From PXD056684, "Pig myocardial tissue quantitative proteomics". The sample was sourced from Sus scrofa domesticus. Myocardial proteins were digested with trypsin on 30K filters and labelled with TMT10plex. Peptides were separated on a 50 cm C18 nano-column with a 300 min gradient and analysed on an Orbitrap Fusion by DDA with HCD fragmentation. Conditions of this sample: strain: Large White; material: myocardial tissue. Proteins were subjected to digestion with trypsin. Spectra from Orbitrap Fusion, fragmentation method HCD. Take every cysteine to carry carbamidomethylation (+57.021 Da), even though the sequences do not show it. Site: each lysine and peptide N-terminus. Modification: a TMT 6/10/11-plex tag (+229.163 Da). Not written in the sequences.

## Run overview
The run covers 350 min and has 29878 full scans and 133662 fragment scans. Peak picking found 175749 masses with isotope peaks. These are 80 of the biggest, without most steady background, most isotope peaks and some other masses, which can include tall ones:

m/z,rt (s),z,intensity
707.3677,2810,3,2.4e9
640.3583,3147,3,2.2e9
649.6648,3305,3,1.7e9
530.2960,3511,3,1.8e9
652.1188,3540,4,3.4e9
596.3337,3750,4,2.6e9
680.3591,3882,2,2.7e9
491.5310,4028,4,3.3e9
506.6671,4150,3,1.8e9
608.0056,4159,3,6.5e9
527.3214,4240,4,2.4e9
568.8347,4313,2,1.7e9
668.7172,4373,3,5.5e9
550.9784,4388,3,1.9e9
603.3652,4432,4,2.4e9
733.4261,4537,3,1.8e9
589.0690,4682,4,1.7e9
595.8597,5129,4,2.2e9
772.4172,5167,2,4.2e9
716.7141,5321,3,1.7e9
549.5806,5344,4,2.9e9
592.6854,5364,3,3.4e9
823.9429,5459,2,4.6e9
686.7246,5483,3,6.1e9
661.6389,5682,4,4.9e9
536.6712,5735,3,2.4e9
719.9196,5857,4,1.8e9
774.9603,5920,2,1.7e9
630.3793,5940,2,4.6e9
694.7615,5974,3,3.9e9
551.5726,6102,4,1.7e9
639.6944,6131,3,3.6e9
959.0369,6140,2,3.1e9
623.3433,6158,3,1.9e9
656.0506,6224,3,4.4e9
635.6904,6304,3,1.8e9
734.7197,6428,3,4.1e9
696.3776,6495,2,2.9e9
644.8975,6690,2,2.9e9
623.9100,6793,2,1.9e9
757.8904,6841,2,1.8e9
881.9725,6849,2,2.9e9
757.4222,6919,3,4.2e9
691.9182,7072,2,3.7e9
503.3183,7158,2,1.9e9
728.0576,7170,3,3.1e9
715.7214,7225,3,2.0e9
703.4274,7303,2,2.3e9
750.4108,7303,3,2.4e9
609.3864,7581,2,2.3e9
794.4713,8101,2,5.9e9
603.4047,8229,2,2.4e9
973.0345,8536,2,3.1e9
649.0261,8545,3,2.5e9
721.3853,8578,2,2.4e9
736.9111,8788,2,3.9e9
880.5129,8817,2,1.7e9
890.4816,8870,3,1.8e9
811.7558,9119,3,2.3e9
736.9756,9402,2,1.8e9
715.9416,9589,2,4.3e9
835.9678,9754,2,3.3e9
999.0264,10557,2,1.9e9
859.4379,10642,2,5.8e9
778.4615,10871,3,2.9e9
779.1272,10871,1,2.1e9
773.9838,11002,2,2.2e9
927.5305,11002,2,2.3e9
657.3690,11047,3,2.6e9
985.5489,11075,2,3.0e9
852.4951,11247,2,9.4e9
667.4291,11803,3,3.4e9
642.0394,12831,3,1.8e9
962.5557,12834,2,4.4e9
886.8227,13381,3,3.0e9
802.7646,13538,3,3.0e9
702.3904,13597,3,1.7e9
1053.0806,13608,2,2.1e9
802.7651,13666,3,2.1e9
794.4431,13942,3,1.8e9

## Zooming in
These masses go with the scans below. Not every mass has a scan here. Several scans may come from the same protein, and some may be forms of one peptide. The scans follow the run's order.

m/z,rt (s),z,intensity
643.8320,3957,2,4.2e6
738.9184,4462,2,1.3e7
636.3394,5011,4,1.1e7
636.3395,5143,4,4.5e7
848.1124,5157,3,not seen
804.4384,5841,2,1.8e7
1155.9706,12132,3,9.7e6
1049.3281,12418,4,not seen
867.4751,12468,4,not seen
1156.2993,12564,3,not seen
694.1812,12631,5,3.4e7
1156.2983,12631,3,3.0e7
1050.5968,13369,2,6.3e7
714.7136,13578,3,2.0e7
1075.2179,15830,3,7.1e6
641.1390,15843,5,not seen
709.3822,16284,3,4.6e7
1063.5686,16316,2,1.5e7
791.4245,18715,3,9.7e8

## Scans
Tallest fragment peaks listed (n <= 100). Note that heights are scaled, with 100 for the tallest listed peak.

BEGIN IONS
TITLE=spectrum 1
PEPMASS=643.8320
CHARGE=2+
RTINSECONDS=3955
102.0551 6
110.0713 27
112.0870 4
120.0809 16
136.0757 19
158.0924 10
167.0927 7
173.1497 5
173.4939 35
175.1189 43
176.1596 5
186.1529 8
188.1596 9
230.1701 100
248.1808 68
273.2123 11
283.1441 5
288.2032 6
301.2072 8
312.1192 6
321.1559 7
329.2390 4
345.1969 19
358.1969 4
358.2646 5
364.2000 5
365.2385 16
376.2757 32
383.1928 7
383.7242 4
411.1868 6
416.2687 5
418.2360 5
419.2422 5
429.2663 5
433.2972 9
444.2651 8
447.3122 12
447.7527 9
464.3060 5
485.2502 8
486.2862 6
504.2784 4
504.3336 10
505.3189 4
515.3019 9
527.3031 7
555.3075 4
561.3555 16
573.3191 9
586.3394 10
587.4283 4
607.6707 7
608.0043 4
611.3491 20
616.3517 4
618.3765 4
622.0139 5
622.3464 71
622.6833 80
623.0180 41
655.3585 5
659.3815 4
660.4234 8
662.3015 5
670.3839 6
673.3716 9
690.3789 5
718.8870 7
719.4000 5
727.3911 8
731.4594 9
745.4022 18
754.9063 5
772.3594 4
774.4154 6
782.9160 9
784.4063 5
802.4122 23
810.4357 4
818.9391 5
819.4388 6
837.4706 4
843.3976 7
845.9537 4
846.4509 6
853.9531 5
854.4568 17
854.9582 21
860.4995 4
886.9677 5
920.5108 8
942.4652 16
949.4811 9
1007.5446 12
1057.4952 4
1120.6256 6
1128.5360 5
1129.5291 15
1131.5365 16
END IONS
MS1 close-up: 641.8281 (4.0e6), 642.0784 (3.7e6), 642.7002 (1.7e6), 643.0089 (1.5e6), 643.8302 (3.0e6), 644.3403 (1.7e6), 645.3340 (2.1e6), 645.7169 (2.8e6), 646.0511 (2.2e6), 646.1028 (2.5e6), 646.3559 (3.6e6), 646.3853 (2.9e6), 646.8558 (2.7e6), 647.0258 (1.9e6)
Ions assigned: y1 (175.1189); y3 (485.2502); y6 (772.3594); y7 (843.3976); y8 (942.4652); b1 (345.1969); b2 (444.2651); b3 (515.3019); b4 (586.3394); b5 (673.3716); b6 (802.4122); b7 (949.4811); y1-17 (158.0924); y2-17 (321.1559); b5-18 (655.3585); b6-18 (784.4063); a2 (416.2687); a6 (774.4154); E immonium (102.0551); R-17 immonium (112.0870); F immonium (120.0809); Y immonium (136.0757); intact tag (230.1701)
Suggested sequence: DVAASEFYR
Certainty: confident, 99%
Protein: Beta-enolase (ENO3, Q1KYT0)

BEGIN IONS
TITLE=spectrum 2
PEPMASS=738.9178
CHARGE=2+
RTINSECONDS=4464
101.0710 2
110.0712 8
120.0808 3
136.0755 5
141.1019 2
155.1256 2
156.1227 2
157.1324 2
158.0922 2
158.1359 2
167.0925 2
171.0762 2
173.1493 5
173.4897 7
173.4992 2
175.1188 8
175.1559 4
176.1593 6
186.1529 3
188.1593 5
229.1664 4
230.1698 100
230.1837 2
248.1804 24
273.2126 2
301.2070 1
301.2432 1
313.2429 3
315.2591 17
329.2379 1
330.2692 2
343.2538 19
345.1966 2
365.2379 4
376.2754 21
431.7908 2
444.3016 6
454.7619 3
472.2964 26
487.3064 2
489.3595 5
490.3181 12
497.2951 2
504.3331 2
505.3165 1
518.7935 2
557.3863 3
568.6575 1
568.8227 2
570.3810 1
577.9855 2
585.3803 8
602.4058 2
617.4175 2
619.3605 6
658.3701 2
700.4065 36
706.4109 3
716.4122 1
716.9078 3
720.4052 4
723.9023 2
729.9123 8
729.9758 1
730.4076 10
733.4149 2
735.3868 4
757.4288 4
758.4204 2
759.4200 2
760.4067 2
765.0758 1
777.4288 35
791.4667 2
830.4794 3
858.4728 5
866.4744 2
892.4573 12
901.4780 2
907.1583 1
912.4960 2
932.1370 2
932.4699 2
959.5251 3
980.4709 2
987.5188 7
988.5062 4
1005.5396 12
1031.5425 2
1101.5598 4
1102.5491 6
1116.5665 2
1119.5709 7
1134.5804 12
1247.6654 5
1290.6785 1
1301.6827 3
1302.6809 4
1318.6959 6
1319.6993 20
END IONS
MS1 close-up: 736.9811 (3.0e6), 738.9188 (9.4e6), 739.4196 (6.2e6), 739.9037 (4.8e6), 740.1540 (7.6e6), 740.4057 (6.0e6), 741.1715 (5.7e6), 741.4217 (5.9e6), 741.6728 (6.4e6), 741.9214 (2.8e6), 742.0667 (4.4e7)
Ions assigned: y1 (376.2754); y2 (490.3181); y3 (619.3605); y4 (720.4052); y5 (777.4288); y6 (892.4573); y7 (1005.5396); y8 (1134.5804); b1 (343.2538); b2 (472.2964); b3 (585.3803); b4 (700.4065); b5 (757.4288); b6 (858.4728); b7 (987.5188); b8 (1101.5598); y5-18 (759.4200); y5-17 (760.4067); y7-17 (988.5062); y8-18 (1116.5665); a1 (315.2591); a2 (444.3016); a3 (557.3863); a6 (830.4794); a7 (959.5251); parent-18(2+) (729.9123); parent-17(2+) (730.4076); intact tag (230.1698)
Suggested sequence: IELDGTENK
Certainty: confident, 99%
Protein: Beta-enolase (ENO3, Q1KYT0)

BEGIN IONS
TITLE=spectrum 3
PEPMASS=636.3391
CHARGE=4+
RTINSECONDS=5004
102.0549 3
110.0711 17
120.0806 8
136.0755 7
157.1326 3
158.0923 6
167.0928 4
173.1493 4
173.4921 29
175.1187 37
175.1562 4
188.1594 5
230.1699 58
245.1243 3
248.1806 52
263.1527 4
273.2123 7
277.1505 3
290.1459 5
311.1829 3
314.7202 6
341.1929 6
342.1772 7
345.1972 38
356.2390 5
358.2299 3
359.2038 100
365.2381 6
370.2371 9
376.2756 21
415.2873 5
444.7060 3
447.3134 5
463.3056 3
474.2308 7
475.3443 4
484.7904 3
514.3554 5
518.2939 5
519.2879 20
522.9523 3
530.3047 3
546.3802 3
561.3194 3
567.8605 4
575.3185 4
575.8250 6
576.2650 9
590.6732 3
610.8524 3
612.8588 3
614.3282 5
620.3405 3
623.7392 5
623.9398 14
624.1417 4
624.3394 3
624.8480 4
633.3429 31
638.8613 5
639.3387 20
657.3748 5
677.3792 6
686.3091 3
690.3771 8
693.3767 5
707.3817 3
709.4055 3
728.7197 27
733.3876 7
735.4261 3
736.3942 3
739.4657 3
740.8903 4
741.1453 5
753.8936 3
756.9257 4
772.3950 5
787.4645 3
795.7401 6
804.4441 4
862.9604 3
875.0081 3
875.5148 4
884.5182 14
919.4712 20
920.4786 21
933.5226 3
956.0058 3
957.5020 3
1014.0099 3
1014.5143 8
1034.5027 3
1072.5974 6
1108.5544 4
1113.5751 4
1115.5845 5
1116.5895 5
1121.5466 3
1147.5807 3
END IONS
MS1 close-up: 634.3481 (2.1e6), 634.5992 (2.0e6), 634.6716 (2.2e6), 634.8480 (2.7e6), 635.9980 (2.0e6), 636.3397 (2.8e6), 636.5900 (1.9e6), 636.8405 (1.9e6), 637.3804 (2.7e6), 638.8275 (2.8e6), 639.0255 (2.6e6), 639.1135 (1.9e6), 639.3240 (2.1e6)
Ions assigned: y1 (175.1187); y3 (359.2038); y4 (474.2308); y6 (686.3091); y9(2+) (639.3387); y15(3+) (733.3876); b1 (345.1972); b5(2+) (519.2879); b6(2+) (575.8250); b7(2+) (633.3429); b9(3+) (590.6732); b12(3+) (690.3771); b13(3+) (728.7197); y1-17 (158.0923); y2-17 (245.1243); y3-18 (341.1929); y3-17 (342.1772); y8-17 (1113.5751); b7-18(2+) (624.3394); internal-KSPD (657.3748); internal-GKYD (693.3767); F immonium (120.0806); Y immonium (136.0755); intact tag (230.1699)
Suggested sequence: N(deam)GKYDLDFKSPDDPSR
Certainty: confident, 98%
Protein: Beta-enolase (ENO3, Q1KYT0)

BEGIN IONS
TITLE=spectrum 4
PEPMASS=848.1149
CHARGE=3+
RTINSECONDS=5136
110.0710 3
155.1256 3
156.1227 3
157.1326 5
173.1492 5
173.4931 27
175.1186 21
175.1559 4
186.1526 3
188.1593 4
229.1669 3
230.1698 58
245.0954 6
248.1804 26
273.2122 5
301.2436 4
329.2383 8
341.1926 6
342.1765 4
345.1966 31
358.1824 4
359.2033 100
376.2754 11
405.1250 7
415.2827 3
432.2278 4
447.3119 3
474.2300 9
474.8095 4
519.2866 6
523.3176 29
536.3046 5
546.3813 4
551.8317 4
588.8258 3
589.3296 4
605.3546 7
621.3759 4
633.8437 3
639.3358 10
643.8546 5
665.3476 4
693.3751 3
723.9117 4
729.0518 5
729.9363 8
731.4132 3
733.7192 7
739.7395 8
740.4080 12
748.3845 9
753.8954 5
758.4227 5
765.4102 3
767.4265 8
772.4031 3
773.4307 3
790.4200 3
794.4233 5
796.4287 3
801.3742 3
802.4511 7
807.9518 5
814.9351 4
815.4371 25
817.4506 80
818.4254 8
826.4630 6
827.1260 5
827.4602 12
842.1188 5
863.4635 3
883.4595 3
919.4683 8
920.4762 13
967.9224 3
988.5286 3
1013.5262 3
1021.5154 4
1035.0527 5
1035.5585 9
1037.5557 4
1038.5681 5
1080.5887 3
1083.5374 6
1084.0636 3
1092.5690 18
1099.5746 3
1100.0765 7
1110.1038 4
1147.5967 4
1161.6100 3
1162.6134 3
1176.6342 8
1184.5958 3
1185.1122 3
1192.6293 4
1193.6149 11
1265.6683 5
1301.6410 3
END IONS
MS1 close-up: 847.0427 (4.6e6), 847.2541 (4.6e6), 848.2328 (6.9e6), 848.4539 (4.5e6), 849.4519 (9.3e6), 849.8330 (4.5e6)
The same neutral mass as scan 3, at another charge, but 2 min later. Recurring here: that scan's b1, b5(2+), y1, y3, y4 and y9(2+).
Ions assigned: y1 (175.1186); y3 (359.2033); y4 (474.2300); y9(2+) (639.3358); y15(2+) (1099.5746); b1 (345.1966); b5 (1037.5557); b5(2+) (519.2866); b7 (1265.6683); b12(2+) (1035.0527); b13(2+) (1092.5690); y3-18 (341.1926); y3-17 (342.1765); b13-17(2+) (1084.0636); parent-18(3+) (842.1188); internal-GKYD (693.3751); intact tag (230.1698); b12(2+)+i (1035.5585); b5+i (1038.5681); y15(2+)+i (1100.0765)
Suggested sequence: N(deam)GKYDLDFKSPDDPSR
Certainty: possible, 60%
Protein: Beta-enolase (ENO3, Q1KYT0), if the peptide is right

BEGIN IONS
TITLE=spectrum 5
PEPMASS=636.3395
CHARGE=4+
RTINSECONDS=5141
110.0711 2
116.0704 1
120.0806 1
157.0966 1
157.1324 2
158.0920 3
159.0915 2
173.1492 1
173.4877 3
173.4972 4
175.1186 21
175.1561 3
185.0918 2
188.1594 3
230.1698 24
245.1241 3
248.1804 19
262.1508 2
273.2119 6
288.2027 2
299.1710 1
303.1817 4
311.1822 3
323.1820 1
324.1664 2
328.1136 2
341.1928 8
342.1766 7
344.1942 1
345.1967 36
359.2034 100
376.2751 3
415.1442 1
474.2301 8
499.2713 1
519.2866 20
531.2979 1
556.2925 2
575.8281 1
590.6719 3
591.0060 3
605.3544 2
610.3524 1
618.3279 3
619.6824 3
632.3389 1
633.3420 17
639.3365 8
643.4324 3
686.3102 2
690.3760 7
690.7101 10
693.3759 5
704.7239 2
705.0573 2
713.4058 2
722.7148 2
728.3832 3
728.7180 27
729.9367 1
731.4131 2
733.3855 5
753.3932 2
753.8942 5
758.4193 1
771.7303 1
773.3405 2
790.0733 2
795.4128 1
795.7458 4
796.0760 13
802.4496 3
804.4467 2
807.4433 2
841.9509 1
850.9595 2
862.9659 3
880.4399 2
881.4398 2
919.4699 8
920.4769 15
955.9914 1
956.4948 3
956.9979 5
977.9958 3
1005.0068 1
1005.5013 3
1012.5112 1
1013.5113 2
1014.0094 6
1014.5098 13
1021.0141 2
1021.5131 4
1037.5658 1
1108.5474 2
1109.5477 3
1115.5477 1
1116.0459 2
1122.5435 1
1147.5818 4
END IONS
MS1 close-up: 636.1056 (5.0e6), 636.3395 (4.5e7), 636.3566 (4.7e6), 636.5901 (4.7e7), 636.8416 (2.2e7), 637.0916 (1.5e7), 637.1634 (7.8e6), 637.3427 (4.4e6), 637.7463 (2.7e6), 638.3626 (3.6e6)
The same precursor as scan 3, but 2 min later. Recurring here: scan 3's b12(3+), b13(3+), y1, y3, y4, y6, y9(2+) and y15(3+).
Ions assigned: y1 (175.1186); y2 (262.1508); y3 (359.2034); y4 (474.2301); y6 (686.3102); y7 (773.3405); y9(2+) (639.3365); y11(2+) (753.3932); y15(3+) (733.3855); b1 (345.1967); b5 (1037.5658); b5(2+) (519.2866); b6(2+) (575.8281); b7(2+) (633.3420); b9(3+) (590.6719); b10(3+) (619.6824); b12(3+) (690.3760); b13(3+) (728.7180); b15(3+) (790.0733); y1-17 (158.0920); y2-17 (245.1241); y3-18 (341.1928); y3-17 (342.1766); internal-SP-28 (157.0966); internal-SP (185.0918); internal-PDD (328.1136); internal-SPDD (415.1442); internal-GKYD (693.3759); F immonium (120.0806); intact tag (230.1698); b9(3+)+i (591.0060); b12(3+)+i (690.7101)
Suggested sequence: N(deam)GKYDLDFKSPDDPSR
Certainty: confident, 98%
Protein: Beta-enolase (ENO3, Q1KYT0)

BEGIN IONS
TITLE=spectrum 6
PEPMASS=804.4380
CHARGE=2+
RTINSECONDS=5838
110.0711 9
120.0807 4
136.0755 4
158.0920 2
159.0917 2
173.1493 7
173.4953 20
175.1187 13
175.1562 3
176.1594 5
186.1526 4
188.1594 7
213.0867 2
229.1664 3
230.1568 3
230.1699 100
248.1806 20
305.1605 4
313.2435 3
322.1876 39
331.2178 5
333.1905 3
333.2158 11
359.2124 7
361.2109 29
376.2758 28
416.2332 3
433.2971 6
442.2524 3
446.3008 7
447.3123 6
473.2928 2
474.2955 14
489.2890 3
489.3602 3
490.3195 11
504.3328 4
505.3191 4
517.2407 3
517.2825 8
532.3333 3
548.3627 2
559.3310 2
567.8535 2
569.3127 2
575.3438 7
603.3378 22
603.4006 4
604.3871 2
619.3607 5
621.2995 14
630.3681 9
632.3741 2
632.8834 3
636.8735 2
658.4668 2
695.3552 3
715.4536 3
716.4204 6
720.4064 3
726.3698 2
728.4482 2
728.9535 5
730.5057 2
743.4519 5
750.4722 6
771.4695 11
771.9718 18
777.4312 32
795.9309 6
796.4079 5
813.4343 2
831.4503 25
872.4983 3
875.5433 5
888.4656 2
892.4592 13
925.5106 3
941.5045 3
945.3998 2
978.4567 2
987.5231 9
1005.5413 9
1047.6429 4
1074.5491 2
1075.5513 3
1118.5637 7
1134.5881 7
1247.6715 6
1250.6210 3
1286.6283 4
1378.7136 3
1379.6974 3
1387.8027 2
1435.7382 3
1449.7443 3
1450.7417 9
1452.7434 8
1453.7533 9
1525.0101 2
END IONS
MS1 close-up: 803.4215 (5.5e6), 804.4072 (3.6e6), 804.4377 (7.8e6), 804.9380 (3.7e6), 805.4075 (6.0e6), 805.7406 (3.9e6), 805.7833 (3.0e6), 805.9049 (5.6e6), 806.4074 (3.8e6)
Against scan 2, this peptide measures about 131.04 Da heavier. Recurring here: that scan's y1, y2, y3, y4, y5, y6, y7 and y8. Moved by the same mass: that scan's b1 to 474.2955 (b2 here), b2 to 603.3378 (b3 here), b3 to 716.4204 (b4 here), b4 to 831.4503 (b5 here), b5 to 888.4656 (b6 here).
Ions assigned: y1 (376.2758); y2 (490.3195); y3 (619.3607); y4 (720.4064); y5 (777.4312); y6 (892.4592); y7 (1005.5413); y8 (1134.5881); y9 (1247.6715); b1 (361.2109); b2 (474.2955); b3 (603.3378); b4 (716.4204); b5 (831.4503); b6 (888.4656); b8 (1118.5637); y2-17 (473.2928); y7-18 (987.5231); b5-18 (813.4343); a1 (333.2158); a2 (446.3008); a3 (575.3438); parent-17(2+) (795.9309); intact tag (230.1699)
Suggested sequence: MIELDGTENK
Certainty: confident, 99%
Protein: Beta-enolase (ENO3, Q1KYT0)

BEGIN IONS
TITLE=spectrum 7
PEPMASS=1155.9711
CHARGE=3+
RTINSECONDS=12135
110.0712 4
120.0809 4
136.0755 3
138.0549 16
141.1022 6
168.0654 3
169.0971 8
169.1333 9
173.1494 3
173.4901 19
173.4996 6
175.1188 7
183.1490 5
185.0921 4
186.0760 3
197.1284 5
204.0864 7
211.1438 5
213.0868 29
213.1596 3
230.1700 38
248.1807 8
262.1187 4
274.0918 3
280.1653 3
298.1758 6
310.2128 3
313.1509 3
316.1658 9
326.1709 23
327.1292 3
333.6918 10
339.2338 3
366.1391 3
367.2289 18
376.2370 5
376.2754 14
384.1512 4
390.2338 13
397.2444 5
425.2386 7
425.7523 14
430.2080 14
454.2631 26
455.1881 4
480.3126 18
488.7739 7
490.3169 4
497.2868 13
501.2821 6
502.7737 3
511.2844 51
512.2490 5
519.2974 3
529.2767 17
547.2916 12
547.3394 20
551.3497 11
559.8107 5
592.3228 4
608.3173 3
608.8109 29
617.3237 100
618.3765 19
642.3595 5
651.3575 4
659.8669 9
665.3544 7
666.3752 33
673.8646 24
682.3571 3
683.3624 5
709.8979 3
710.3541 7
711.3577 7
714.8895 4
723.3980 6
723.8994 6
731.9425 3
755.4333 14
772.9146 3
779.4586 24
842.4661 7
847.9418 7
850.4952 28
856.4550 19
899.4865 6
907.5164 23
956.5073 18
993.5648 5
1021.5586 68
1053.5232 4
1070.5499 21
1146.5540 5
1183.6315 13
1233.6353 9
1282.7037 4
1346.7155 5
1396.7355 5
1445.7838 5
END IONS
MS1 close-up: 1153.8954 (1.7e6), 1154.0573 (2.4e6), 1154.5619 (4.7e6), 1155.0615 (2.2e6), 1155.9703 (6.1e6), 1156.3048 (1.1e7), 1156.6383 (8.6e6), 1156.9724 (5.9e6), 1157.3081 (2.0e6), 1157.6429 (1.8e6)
Ions assigned: y1 (376.2754); y2 (490.3169); y3 (547.3394); y4 (618.3765); y5 (755.4333); y6 (842.4661); y7 (899.4865); y8 (956.5073); y9 (1070.5499); y10 (1183.6315); y10(2+) (592.3228); y11 (1282.7037); y12 (1396.7355); y15(2+) (856.4550); b1 (367.2289); b2 (480.3126); b3 (551.3497); b4 (666.3752); b4(2+) (333.6918); b5 (779.4586); b5(2+) (390.2338); b6 (850.4952); b6(2+) (425.7523); b7 (907.5164); b7(2+) (454.2631); b8 (1021.5586); b8(2+) (511.2844); b9(2+) (559.8107); b10 (1233.6353); b10(2+) (617.3237); b11 (1346.7155); b11(2+) (673.8646); b12 (1445.7838); b12(2+) (723.3980); y9-17 (1053.5232); y15-17(2+) (847.9418); b8-17(2+) (502.7737); b10-18(2+) (608.3173); b10-17(2+) (608.8109); b11-17(2+) (665.3544); b12-17(2+) (714.8895); a1 (339.2338); a8 (993.5648); internal-PA-28 (141.1022); internal-PA (169.0971); internal-PV-28 (169.1333); internal-LP-28 (183.1490); internal-PD-28 (185.0921); internal-PV (197.1284); internal-LP (211.1438); internal-PD (213.0868); internal-LV (213.1596); internal-FN (262.1187); internal-VLP (310.2128); internal-PAF (316.1658); internal-PDL (326.1709); internal-NPD (327.1292); internal-GNPD (384.1512); internal-PDLV (425.2386); internal-PAFN (430.2080); internal-PAFNV (529.2767); internal-PAFNVI (642.3595); H immonium (110.0712); F immonium (120.0809); intact tag (230.1700); b12(2+)+i (723.8994)
Suggested sequence: HIADLAGNPDLVLPVPAFNVINGGSHAGNK
Certainty: confident, 99%
Protein: Beta-enolase (ENO3, Q1KYT0)

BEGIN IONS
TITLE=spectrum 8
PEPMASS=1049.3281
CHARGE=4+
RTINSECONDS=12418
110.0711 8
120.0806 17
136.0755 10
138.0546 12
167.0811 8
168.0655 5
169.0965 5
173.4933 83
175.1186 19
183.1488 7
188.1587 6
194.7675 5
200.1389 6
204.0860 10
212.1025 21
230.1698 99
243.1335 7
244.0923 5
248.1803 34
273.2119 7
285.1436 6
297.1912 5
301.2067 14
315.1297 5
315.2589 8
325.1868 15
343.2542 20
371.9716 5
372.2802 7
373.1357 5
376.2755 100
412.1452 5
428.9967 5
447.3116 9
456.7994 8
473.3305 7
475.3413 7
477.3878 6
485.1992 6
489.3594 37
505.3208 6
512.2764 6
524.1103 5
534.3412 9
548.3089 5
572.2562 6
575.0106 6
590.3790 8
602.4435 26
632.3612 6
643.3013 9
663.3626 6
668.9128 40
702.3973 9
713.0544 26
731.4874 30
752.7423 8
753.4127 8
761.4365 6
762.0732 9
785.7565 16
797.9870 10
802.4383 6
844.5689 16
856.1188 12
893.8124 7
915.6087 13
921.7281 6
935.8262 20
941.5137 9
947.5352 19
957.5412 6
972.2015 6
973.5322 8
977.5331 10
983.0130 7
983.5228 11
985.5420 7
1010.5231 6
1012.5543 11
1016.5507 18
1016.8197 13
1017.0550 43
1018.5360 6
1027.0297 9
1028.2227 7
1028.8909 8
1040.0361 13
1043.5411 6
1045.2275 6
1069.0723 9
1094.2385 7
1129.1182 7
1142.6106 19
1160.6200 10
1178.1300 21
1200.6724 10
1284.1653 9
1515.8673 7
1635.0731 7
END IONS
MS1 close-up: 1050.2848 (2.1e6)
Ions assigned: y1 (376.2755); y2 (489.3594); y3 (602.4435); y4 (731.4874); y5 (844.5689); y6 (915.6087); y30(4+) (977.5331); b6(2+) (668.9128); b12(2+) (947.5352); b15(2+) (1069.0723); b15(3+) (713.0544); b16(2+) (1142.6106); b16(3+) (762.0732); b17(2+) (1178.1300); b17(3+) (785.7565); b19(3+) (856.1188); b20(3+) (893.8124); internal-EGG (244.0923); internal-NEA (315.1297); internal-PNI (325.1868); F immonium (120.0806); Y immonium (136.0755); intact tag (230.1698)
Suggested sequence: GKYGKDATNVGDEGGFAPNILENNEALELLK picked at isotope +1
Certainty: likely, 80%
Other possibilities: GKYGKDATNVGDEGGFAPN(deam)ILENNEALELLK (unlikely, 5%)
A deamidated peptide is hard to tell from a heavier isotope of the unmodified one.
Protein: Beta-enolase (ENO3, Q1KYT0)

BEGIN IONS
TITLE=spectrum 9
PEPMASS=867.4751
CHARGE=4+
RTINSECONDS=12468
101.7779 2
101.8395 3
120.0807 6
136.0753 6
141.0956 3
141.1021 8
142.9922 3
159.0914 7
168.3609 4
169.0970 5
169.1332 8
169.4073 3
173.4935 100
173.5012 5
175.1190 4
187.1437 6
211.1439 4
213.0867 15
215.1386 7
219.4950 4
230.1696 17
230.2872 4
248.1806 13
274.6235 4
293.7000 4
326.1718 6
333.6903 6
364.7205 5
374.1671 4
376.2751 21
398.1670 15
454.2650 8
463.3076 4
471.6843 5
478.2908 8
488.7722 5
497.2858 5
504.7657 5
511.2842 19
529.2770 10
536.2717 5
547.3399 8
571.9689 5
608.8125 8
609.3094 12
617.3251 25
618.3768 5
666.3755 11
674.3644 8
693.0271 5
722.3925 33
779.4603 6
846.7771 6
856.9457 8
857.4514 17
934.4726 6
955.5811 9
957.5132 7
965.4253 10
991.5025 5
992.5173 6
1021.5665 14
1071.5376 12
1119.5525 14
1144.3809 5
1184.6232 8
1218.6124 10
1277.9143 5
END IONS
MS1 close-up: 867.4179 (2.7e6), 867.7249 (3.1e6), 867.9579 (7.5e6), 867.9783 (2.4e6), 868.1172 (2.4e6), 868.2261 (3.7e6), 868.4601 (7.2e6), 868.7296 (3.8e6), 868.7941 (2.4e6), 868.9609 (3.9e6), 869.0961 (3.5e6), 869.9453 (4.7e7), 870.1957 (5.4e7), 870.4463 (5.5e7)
Relative to scan 7, the neutral mass is about 0.98 Da heavier. Shared peaks include scan 7's b5, b7(2+), b8, b8(2+), b10(2+), y1, y3 and y4. Shifted by that mass, divided by the ion's charge: scan 7's y9 to 1071.5376, y10 to 1184.6232, y15(2+) to 856.9457.
Ions assigned: y1 (376.2751); y3 (547.3399); y4 (618.3768); y9 (1071.5376); y9(2+) (536.2717); y10 (1184.6232); y15(2+) (856.9457); b4 (666.3755); b4(2+) (333.6903); b5 (779.4603); b7(2+) (454.2650); b8 (1021.5665); b8(2+) (511.2842); b10(2+) (617.3251); b10-17(2+) (608.8125); internal-PDL (326.1718); internal-PAFNV (529.2770); F immonium (120.0807); intact tag (230.1696); b10-17(2+)+i (609.3094); y15(2+)+i (857.4514)
Suggested sequence: HIADLAGNPDLVLPVPAFNVIN(deam)GGSHAGNK
Certainty: likely, 75%
Protein: Beta-enolase (ENO3, Q1KYT0), if the peptide is right

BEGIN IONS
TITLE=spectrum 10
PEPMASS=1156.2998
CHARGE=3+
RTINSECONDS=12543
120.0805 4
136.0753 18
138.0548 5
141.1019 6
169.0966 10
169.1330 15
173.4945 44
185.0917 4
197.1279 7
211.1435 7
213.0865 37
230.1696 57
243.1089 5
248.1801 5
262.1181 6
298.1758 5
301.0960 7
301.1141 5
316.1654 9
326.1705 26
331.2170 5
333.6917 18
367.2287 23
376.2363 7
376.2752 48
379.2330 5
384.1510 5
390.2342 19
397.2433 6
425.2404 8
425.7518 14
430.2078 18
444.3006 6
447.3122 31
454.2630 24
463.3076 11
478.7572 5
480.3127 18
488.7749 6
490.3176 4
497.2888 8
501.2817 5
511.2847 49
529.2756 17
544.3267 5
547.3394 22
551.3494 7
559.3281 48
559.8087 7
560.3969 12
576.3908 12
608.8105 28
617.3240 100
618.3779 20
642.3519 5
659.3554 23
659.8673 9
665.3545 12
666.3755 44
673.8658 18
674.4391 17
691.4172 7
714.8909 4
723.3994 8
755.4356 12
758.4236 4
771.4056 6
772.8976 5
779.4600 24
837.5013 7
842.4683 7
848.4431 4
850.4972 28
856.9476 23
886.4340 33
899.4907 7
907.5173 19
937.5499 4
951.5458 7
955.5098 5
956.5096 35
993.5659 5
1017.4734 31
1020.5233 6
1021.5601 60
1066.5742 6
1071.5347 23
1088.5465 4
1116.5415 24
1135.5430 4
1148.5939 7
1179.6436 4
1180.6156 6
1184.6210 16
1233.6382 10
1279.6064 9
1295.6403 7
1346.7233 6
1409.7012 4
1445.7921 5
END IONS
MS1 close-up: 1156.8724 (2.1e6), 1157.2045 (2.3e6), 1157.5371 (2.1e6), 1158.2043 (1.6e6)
Relative to scan 7, the neutral mass is about 0.99 Da heavier. Shared peaks include that scan's y1, y2, y3, y4, y5, y6, y7 and y8. Shifted by that mass, divided by the ion's charge: that scan's y9 to 1071.5347, y10 to 1184.6210, y15(2+) to 856.9476.
Ions assigned: y1 (376.2752); y2 (490.3176); y3 (547.3394); y4 (618.3779); y5 (755.4356); y6 (842.4683); y7 (899.4907); y8 (956.5096); y8(2+) (478.7572); y9 (1071.5347); y10 (1184.6210); y11(2+) (642.3519); y13(2+) (772.8976); y15(2+) (856.9476); b1 (367.2287); b2 (480.3127); b3 (551.3494); b4 (666.3755); b4(2+) (333.6917); b5 (779.4600); b5(2+) (390.2342); b6 (850.4972); b6(2+) (425.7518); b7 (907.5173); b7(2+) (454.2630); b8 (1021.5601); b8(2+) (511.2847); b9(2+) (559.8087); b10 (1233.6382); b10(2+) (617.3240); b11 (1346.7233); b11(2+) (673.8658); b12 (1445.7921); b12(2+) (723.3994); y15-17(2+) (848.4431); b10-17(2+) (608.8105); b11-17(2+) (665.3545); b12-17(2+) (714.8909); a8 (993.5659); internal-PA-28 (141.1019); internal-PA (169.0966); internal-PV-28 (169.1330); internal-PD-28 (185.0917); internal-PV (197.1279); internal-LP (211.1435); internal-PD (213.0865); internal-AGN (243.1089); internal-FN (262.1181); internal-PAF (316.1654); internal-PDL (326.1705); internal-GNPD (384.1510); internal-PDLV (425.2404); internal-PAFN (430.2078); internal-PAFNV (529.2756); F immonium (120.0805); intact tag (230.1696)
Suggested sequence: HIADLAGNPDLVLPVPAFNVIN(deam)GGSHAGNK
Certainty: confident, 99%
Protein: Beta-enolase (ENO3, Q1KYT0)

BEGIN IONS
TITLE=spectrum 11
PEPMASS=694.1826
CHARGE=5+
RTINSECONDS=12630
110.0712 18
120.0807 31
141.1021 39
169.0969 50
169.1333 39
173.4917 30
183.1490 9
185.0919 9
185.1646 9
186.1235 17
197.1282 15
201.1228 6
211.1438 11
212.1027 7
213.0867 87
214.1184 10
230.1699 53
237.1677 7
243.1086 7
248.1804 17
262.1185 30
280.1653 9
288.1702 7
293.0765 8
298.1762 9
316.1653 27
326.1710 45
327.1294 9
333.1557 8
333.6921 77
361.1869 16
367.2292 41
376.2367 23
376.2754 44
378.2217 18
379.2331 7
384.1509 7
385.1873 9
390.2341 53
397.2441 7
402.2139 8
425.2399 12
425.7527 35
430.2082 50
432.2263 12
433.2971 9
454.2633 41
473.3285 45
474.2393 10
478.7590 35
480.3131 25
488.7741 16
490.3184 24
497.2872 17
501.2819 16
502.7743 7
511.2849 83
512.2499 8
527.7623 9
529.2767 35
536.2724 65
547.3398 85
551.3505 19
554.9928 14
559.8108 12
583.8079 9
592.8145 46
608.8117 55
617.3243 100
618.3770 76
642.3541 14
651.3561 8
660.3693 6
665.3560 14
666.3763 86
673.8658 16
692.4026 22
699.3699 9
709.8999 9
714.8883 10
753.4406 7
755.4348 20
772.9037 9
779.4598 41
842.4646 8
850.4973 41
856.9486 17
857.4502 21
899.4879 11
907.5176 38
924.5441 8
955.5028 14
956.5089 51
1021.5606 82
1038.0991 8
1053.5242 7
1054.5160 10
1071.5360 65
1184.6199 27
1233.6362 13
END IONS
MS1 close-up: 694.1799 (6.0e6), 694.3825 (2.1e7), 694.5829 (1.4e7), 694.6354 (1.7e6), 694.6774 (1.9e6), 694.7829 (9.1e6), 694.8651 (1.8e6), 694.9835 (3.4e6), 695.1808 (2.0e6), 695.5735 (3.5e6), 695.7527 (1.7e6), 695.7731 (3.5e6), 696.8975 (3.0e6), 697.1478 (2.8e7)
The same neutral mass as scan 10, at another charge. Recurring here: that scan's y7, y8, y8(2+), y9, y10, y11(2+), y13(2+) and y15(2+).
Ions assigned: y1 (376.2754); y2 (490.3184); y3 (547.3398); y4 (618.3770); y5 (755.4348); y5(2+) (378.2217); y6 (842.4646); y7 (899.4879); y8 (956.5089); y8(2+) (478.7590); y9 (1071.5360); y9(2+) (536.2724); y10 (1184.6199); y10(2+) (592.8145); y11(2+) (642.3541); y12(2+) (699.3699); y13(2+) (772.9037); y15(2+) (856.9486); b1 (367.2292); b2 (480.3131); b3 (551.3505); b4 (666.3763); b4(2+) (333.6921); b5 (779.4598); b5(2+) (390.2341); b6 (850.4973); b6(2+) (425.7527); b7 (907.5176); b7(2+) (454.2633); b8 (1021.5606); b8(2+) (511.2849); b9(2+) (559.8108); b10 (1233.6362); b10(2+) (617.3243); b11(2+) (673.8658); y9-18 (1053.5242); y9-17 (1054.5160); y9-17(2+) (527.7623); y10-18(2+) (583.8079); b8-17(2+) (502.7743); b10-17(2+) (608.8117); b11-17(2+) (665.3560); b12-17(2+) (714.8883); internal-PA-28 (141.1021); internal-PA (169.0969); internal-PV-28 (169.1333); internal-LP-28 (183.1490); internal-PD-28 (185.0919); internal-NV-28 (186.1235); internal-PV (197.1282); internal-LP (211.1438); internal-NP (212.1027); internal-PD (213.0867); internal-NV (214.1184); internal-AGN (243.1086); internal-FN (262.1185); internal-PAF (316.1653); internal-PDL (326.1710); internal-NPD (327.1294); internal-AFN (333.1557); internal-FNV (361.1869); internal-GNPD (384.1509); internal-PDLV (425.2399); internal-PAFN (430.2082); internal-AFNV (432.2263); internal-PAFNV (529.2767); H immonium (110.0712); F immonium (120.0807); intact tag (230.1699); y15(2+)+i (857.4502)
Suggested sequence: HIADLAGNPDLVLPVPAFNVIN(deam)GGSHAGNK
Certainty: confident, 99%
Protein: Beta-enolase (ENO3, Q1KYT0)

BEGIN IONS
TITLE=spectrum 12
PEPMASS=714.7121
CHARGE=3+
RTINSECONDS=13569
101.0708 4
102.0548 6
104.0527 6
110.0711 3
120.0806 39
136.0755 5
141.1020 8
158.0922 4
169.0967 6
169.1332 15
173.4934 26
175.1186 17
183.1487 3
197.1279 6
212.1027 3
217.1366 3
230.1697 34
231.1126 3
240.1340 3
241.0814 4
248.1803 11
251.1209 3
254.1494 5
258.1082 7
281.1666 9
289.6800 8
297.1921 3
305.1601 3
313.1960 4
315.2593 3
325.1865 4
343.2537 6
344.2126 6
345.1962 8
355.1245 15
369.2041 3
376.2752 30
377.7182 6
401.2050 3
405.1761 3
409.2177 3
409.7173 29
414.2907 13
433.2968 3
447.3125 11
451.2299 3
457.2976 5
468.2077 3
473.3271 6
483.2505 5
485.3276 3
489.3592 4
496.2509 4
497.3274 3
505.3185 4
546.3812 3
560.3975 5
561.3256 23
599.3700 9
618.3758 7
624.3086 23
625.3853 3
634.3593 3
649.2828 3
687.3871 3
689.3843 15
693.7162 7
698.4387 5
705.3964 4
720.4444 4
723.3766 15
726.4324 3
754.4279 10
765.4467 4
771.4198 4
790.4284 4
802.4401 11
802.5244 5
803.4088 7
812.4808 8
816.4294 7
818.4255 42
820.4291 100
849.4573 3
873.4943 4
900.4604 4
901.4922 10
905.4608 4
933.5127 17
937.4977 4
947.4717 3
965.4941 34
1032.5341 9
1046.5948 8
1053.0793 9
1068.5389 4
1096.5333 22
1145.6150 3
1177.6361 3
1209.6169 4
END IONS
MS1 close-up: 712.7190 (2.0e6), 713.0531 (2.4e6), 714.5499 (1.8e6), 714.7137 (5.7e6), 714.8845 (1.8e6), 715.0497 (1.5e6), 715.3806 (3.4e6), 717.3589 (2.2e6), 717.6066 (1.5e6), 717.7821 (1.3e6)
Ions assigned: y1 (175.1186); y3 (409.2177); y4 (496.2509); y6 (624.3086); y7 (723.3766); y8 (820.4291); y9 (933.5127); y10 (1046.5948); y11 (1177.6361); b1 (343.2537); b2 (414.2907); b3 (561.3256); b4 (689.3843); b5 (818.4255); b6 (965.4941); b7 (1096.5333); b8 (1209.6169); y1-17 (158.0922); y2-17 (305.1601); y8-17 (803.4088); b3-64 (497.3274); b4-64 (625.3853); b5-64 (754.4279); b6-64 (901.4922); b7-64 (1032.5341); b8-64 (1145.6150); a1 (315.2593); a5 (790.4284); a6 (937.4977); a7 (1068.5389); internal-PV-28 (169.1332); internal-PV (197.1279); internal-PVG (254.1494); internal-QE (258.1082); internal-PVGA (325.1865); internal-QEF (405.1761); Q immonium (101.0708); E immonium (102.0548); M immonium (104.0527); F immonium (120.0806); intact tag (230.1697)
Suggested sequence: LAM(ox)QEFMILPVGASSFR
Certainty: confident, 99%
Protein: Beta-enolase (ENO3, Q1KYT0)

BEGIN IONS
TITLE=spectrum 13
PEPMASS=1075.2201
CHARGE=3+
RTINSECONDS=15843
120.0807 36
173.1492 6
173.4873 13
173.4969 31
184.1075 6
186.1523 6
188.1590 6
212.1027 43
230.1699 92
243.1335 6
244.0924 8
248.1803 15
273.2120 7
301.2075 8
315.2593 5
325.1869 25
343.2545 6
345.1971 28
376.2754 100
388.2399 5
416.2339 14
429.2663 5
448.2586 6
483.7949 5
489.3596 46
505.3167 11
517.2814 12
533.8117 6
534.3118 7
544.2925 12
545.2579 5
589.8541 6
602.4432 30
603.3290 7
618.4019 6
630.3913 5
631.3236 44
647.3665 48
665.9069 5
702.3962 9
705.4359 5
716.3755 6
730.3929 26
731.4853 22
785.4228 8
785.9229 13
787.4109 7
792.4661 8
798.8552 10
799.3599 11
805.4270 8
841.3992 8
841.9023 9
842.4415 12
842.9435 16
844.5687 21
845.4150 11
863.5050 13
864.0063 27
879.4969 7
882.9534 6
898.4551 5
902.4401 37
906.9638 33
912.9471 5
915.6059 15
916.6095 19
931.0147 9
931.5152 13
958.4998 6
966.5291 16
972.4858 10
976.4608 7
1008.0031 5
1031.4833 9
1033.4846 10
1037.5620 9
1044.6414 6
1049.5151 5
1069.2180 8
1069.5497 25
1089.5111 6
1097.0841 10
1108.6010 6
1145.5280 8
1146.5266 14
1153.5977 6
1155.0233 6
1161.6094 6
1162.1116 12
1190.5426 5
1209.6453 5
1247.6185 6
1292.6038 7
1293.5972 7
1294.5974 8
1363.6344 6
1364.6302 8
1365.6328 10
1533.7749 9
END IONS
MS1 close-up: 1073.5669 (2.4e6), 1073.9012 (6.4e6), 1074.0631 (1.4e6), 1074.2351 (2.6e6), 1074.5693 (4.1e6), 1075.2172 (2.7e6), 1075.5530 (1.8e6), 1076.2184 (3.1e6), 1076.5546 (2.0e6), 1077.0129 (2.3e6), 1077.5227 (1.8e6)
Ions assigned: y1 (376.2754); y2 (489.3596); y3 (602.4432); y4 (731.4853); y5 (844.5687); y6 (915.6059); y7 (1044.6414); y14(2+) (931.0147); y15(2+) (966.5291); y18(2+) (1097.0841); y19(2+) (1161.6094); b1 (345.1971); b2 (416.2339); b3 (517.2814); b4 (631.3236); b5 (730.3929); b6 (787.4109); b7 (902.4401); b8 (1031.4833); b10 (1145.5280); b11 (1292.6038); b12 (1363.6344); a2 (388.2399); a4 (603.3290); a5 (702.3962); parent-18(3+) (1069.2180); parent-17(3+) (1069.5497); internal-EGG (244.0924); internal-PNI (325.1869); F immonium (120.0807); intact tag (230.1699); y14(2+)+i (931.5152); y19(2+)+i (1162.1116); b11+i (1293.5972); b11+2i (1294.5974); b12+i (1364.6302); b12+2i (1365.6328)
Suggested sequence: DATNVGDEGGFAPNILENNEALELLK with a sodium ion in place of a proton (+21.982 Da); the site is not settled
Certainty: probable, 90%
Protein: Beta-enolase (ENO3, Q1KYT0)

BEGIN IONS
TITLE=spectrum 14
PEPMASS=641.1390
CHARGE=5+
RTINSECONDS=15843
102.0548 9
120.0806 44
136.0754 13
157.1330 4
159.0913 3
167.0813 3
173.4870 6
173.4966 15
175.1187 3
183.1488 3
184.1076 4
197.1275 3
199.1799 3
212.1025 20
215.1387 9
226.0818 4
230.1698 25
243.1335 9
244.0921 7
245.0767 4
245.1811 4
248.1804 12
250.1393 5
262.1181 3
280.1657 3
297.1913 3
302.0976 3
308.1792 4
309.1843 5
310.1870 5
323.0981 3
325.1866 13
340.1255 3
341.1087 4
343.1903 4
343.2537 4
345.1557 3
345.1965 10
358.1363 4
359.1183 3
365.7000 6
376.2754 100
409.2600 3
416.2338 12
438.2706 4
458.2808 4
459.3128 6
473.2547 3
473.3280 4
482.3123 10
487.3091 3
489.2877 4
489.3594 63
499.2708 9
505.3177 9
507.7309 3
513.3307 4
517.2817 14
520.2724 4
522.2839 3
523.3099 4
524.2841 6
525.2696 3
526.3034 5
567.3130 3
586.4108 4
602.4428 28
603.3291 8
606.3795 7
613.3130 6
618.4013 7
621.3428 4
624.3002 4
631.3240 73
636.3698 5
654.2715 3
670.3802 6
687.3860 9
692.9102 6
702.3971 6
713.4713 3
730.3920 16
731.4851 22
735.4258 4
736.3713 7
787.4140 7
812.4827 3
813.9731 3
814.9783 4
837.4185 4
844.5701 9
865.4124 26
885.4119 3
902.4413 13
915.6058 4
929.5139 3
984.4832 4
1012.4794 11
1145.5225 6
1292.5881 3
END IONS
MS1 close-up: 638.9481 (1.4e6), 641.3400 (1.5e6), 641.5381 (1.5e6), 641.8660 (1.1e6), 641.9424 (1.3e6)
Relative to scan 13, the neutral mass is about 21.98 Da lighter. Shared peaks include that scan's b10, b11, y1, y2, y3, y4, y5 and y6.
Ions assigned: y1 (376.2754); y2 (489.3594); y2(2+) (245.1811); y3 (602.4428); y4 (731.4851); y5 (844.5701); y6 (915.6058); b1 (345.1965); b2 (416.2338); b3 (517.2817); b4 (631.3240); b5 (730.3920); b6 (787.4140); b7 (902.4413); b10 (1145.5225); b11 (1292.5881); y4-18 (713.4713); b3-18 (499.2708); b4-18 (613.3130); b7-17 (885.4119); a3 (489.2877); a4 (603.3291); a5 (702.3971); internal-PN-28 (184.1076); internal-PN (212.1025); internal-LE-28 (215.1387); internal-EN-18 (226.0818); internal-LE (243.1335); internal-EN (244.0921); internal-DE (245.0767); internal-GGF (262.1181); internal-GDE (302.0976); internal-PNI (325.1866); internal-ENN-18 (340.1255); internal-ENN (358.1363); internal-GDEG (359.1183); internal-PNIL (438.2706); internal-PNILE (567.3130); E immonium (102.0548); F immonium (120.0806); intact tag (230.1698)
Suggested sequence: DATNVGDEGGFAPNILENNEALELLK
Certainty: confident, 99%
Protein: Beta-enolase (ENO3, Q1KYT0)

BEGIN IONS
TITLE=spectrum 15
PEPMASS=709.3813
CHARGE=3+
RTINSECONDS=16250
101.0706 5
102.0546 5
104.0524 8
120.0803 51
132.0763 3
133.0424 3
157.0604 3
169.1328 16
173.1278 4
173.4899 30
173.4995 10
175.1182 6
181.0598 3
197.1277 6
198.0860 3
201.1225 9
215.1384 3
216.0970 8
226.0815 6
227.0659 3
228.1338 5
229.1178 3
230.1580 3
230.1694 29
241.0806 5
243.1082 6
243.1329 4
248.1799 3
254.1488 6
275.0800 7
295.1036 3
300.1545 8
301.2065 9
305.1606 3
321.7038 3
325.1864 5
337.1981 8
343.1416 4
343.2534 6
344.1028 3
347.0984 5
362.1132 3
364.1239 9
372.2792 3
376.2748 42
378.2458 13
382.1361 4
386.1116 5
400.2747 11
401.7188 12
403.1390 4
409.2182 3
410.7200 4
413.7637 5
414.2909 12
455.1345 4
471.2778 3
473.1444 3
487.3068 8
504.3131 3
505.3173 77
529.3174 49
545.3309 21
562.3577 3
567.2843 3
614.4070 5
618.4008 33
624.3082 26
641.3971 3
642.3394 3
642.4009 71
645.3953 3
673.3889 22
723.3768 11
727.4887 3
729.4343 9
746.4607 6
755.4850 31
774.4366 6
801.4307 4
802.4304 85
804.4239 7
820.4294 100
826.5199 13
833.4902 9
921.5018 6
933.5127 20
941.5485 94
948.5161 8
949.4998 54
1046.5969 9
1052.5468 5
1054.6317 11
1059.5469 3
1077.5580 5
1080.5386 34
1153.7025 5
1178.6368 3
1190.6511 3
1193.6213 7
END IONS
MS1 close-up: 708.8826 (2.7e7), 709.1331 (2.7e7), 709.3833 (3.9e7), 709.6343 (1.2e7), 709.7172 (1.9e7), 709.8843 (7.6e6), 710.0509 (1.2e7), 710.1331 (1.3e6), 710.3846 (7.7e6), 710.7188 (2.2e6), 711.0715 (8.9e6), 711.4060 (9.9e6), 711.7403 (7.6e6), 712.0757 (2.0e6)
Relative to scan 12, the neutral mass is about 15.99 Da lighter. Recurring here: that scan's b2, y1, y3, y6, y7, y8, y9 and y10. Moved by the same mass: scan 12's b3 to 545.3309, b4 to 673.3889, b5 to 802.4304, b6 to 949.4998, b7 to 1080.5386.
Ions assigned: y1 (175.1182); y3 (409.2182); y5 (567.2843); y6 (624.3082); y7 (723.3768); y8 (820.4294); y8(2+) (410.7200); y9 (933.5127); y10 (1046.5969); b1 (343.2534); b2 (414.2909); b3 (545.3309); b4 (673.3889); b5 (802.4304); b6 (949.4998); b7 (1080.5386); b8 (1193.6213); y2-17 (305.1606); a4 (645.3953); a5 (774.4366); a6 (921.5018); a7 (1052.5468); internal-GAS-18 (198.0860); internal-GAS (216.0970); internal-VGA (228.1338); internal-PVG (254.1488); internal-PVGA (325.1864); Q immonium (101.0706); E immonium (102.0546); M immonium (104.0524); F immonium (120.0803); intact tag (230.1694)
Suggested sequence: LAMQEFMILPVGASSFR
Certainty: confident, 99%
Protein: Beta-enolase (ENO3, Q1KYT0)
Looks chimeric with: AVELLADIVQNCSLEDSQIEK (4+), giving y1 (376.2748); b2 (400.2747); y2 (505.3173); b3 (529.3174); y3 (618.4008); b4 (642.4009); y4 (746.4607); b5 (755.4850); b6 (826.5199); y5 (833.4902); b7 (941.5485); y6 (948.5161); b8 (1054.6317); y7 (1077.5580); b9 (1153.7025); y8 (1190.6511)

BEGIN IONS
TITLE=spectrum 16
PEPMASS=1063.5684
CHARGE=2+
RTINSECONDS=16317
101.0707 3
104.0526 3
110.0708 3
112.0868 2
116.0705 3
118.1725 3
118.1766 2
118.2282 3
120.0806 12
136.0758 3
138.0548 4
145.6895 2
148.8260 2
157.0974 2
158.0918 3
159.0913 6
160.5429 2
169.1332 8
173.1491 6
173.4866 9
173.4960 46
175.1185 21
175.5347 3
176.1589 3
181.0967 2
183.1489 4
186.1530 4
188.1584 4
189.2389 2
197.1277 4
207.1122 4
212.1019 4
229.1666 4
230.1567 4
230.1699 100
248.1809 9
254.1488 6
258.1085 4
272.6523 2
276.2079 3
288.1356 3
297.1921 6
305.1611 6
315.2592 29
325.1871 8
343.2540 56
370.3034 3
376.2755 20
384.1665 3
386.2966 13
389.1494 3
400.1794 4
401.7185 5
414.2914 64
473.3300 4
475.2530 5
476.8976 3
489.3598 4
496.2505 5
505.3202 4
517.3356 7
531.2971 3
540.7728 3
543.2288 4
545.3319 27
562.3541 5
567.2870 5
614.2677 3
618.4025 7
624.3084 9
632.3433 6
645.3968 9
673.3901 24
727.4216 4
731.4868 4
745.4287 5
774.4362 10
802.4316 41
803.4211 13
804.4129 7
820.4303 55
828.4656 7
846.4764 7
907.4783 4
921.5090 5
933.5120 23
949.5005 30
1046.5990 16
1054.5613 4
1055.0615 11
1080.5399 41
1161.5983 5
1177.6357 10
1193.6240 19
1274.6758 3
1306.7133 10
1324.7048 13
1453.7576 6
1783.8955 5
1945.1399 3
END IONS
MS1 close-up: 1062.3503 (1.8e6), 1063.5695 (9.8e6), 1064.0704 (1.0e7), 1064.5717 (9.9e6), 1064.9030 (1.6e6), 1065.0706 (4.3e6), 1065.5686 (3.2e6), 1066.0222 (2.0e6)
The same neutral mass as scan 15, in a different charge state. The peaks in common include scan 15's b7, b8, y1, y5, y6, y8, y9 and y10.
Ions assigned: y1 (175.1185); y4 (496.2505); y5 (567.2870); y6 (624.3084); y8 (820.4303); y9 (933.5120); y10 (1046.5990); y11 (1177.6357); y12 (1324.7048); y13 (1453.7576); y16 (1783.8955); b1 (343.2540); b2 (414.2914); b3 (545.3319); b4 (673.3901); b5 (802.4316); b6 (949.5005); b7 (1080.5399); b8 (1193.6240); b9 (1306.7133); y1-17 (158.0918); y2-17 (305.1611); a1 (315.2592); a2 (386.2966); a3 (517.3356); a4 (645.3968); a5 (774.4362); a6 (921.5090); parent-18(2+) (1054.5613); parent-17(2+) (1055.0615); internal-VG (157.0974); internal-PV-28 (169.1332); internal-PV (197.1277); internal-PVG (254.1488); internal-QE (258.1085); internal-PVGA (325.1871); internal-MQE (389.1494); Q immonium (101.0707); M immonium (104.0526); R-17 immonium (112.0868); F immonium (120.0806); intact tag (230.1699)
Suggested sequence: LAMQEFMILPVGASSFR
Certainty: confident, 99%
Protein: Beta-enolase (ENO3, Q1KYT0)
Looks chimeric with: DSVTITWEIPTVDGGAPVNNYIIEK (3+), giving y1 (376.2755); y2 (505.3202); b3 (531.2971); y3 (618.4025); b4 (632.3433); y4 (731.4868); b5 (745.4287); b6 (846.4764); b8 (1161.5983); b9 (1274.6758)

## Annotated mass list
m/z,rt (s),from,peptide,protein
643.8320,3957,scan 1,DVAASEFYR,ENO3
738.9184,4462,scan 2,IELDGTENK,ENO3
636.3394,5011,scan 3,N(deam)GKYDLDFKSPDDPSR,ENO3
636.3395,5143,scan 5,N(deam)GKYDLDFKSPDDPSR,ENO3
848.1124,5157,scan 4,N(deam)GKYDLDFKSPDDPSR (uncertain),"ENO3, if the peptide is right"
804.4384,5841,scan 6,MIELDGTENK,ENO3
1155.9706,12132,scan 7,HIADLAGNPDLVLPVPAFNVINGGSHAGNK,ENO3
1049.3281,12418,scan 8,GKYGKDATNVGDEGGFAPNILENNEALELLK picked at isotope +1 (uncertain),ENO3
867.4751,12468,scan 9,HIADLAGNPDLVLPVPAFNVIN(deam)GGSHAGNK (uncertain),"ENO3, if the peptide is right"
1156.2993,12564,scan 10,HIADLAGNPDLVLPVPAFNVIN(deam)GGSHAGNK,ENO3
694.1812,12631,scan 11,HIADLAGNPDLVLPVPAFNVIN(deam)GGSHAGNK,ENO3
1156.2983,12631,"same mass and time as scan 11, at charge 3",HIADLAGNPDLVLPVPAFNVIN(deam)GGSHAGNK,ENO3
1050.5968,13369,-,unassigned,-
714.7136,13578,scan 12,LAM(ox)QEFMILPVGASSFR,ENO3
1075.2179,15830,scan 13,"DATNVGDEGGFAPNILENNEALELLK, carrying a sodium ion in place of a proton (+21.982 Da) at an undetermined site",ENO3
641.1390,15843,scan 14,DATNVGDEGGFAPNILENNEALELLK,ENO3
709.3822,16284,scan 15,LAMQEFMILPVGASSFR,ENO3
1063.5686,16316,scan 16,LAMQEFMILPVGASSFR,ENO3
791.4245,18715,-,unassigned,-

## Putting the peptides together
- Scans 1, 2, 3, 5, 6, 7, 8, 10, 11, 12, 13, 14, 15 and 16: 8 peptides of Beta-enolase (ENO3, Q1KYT0). These scans cover residues 94-103, 133-179, 198-228 and 245-269 of its 434 residues. Scans 4 and 9 may belong here too.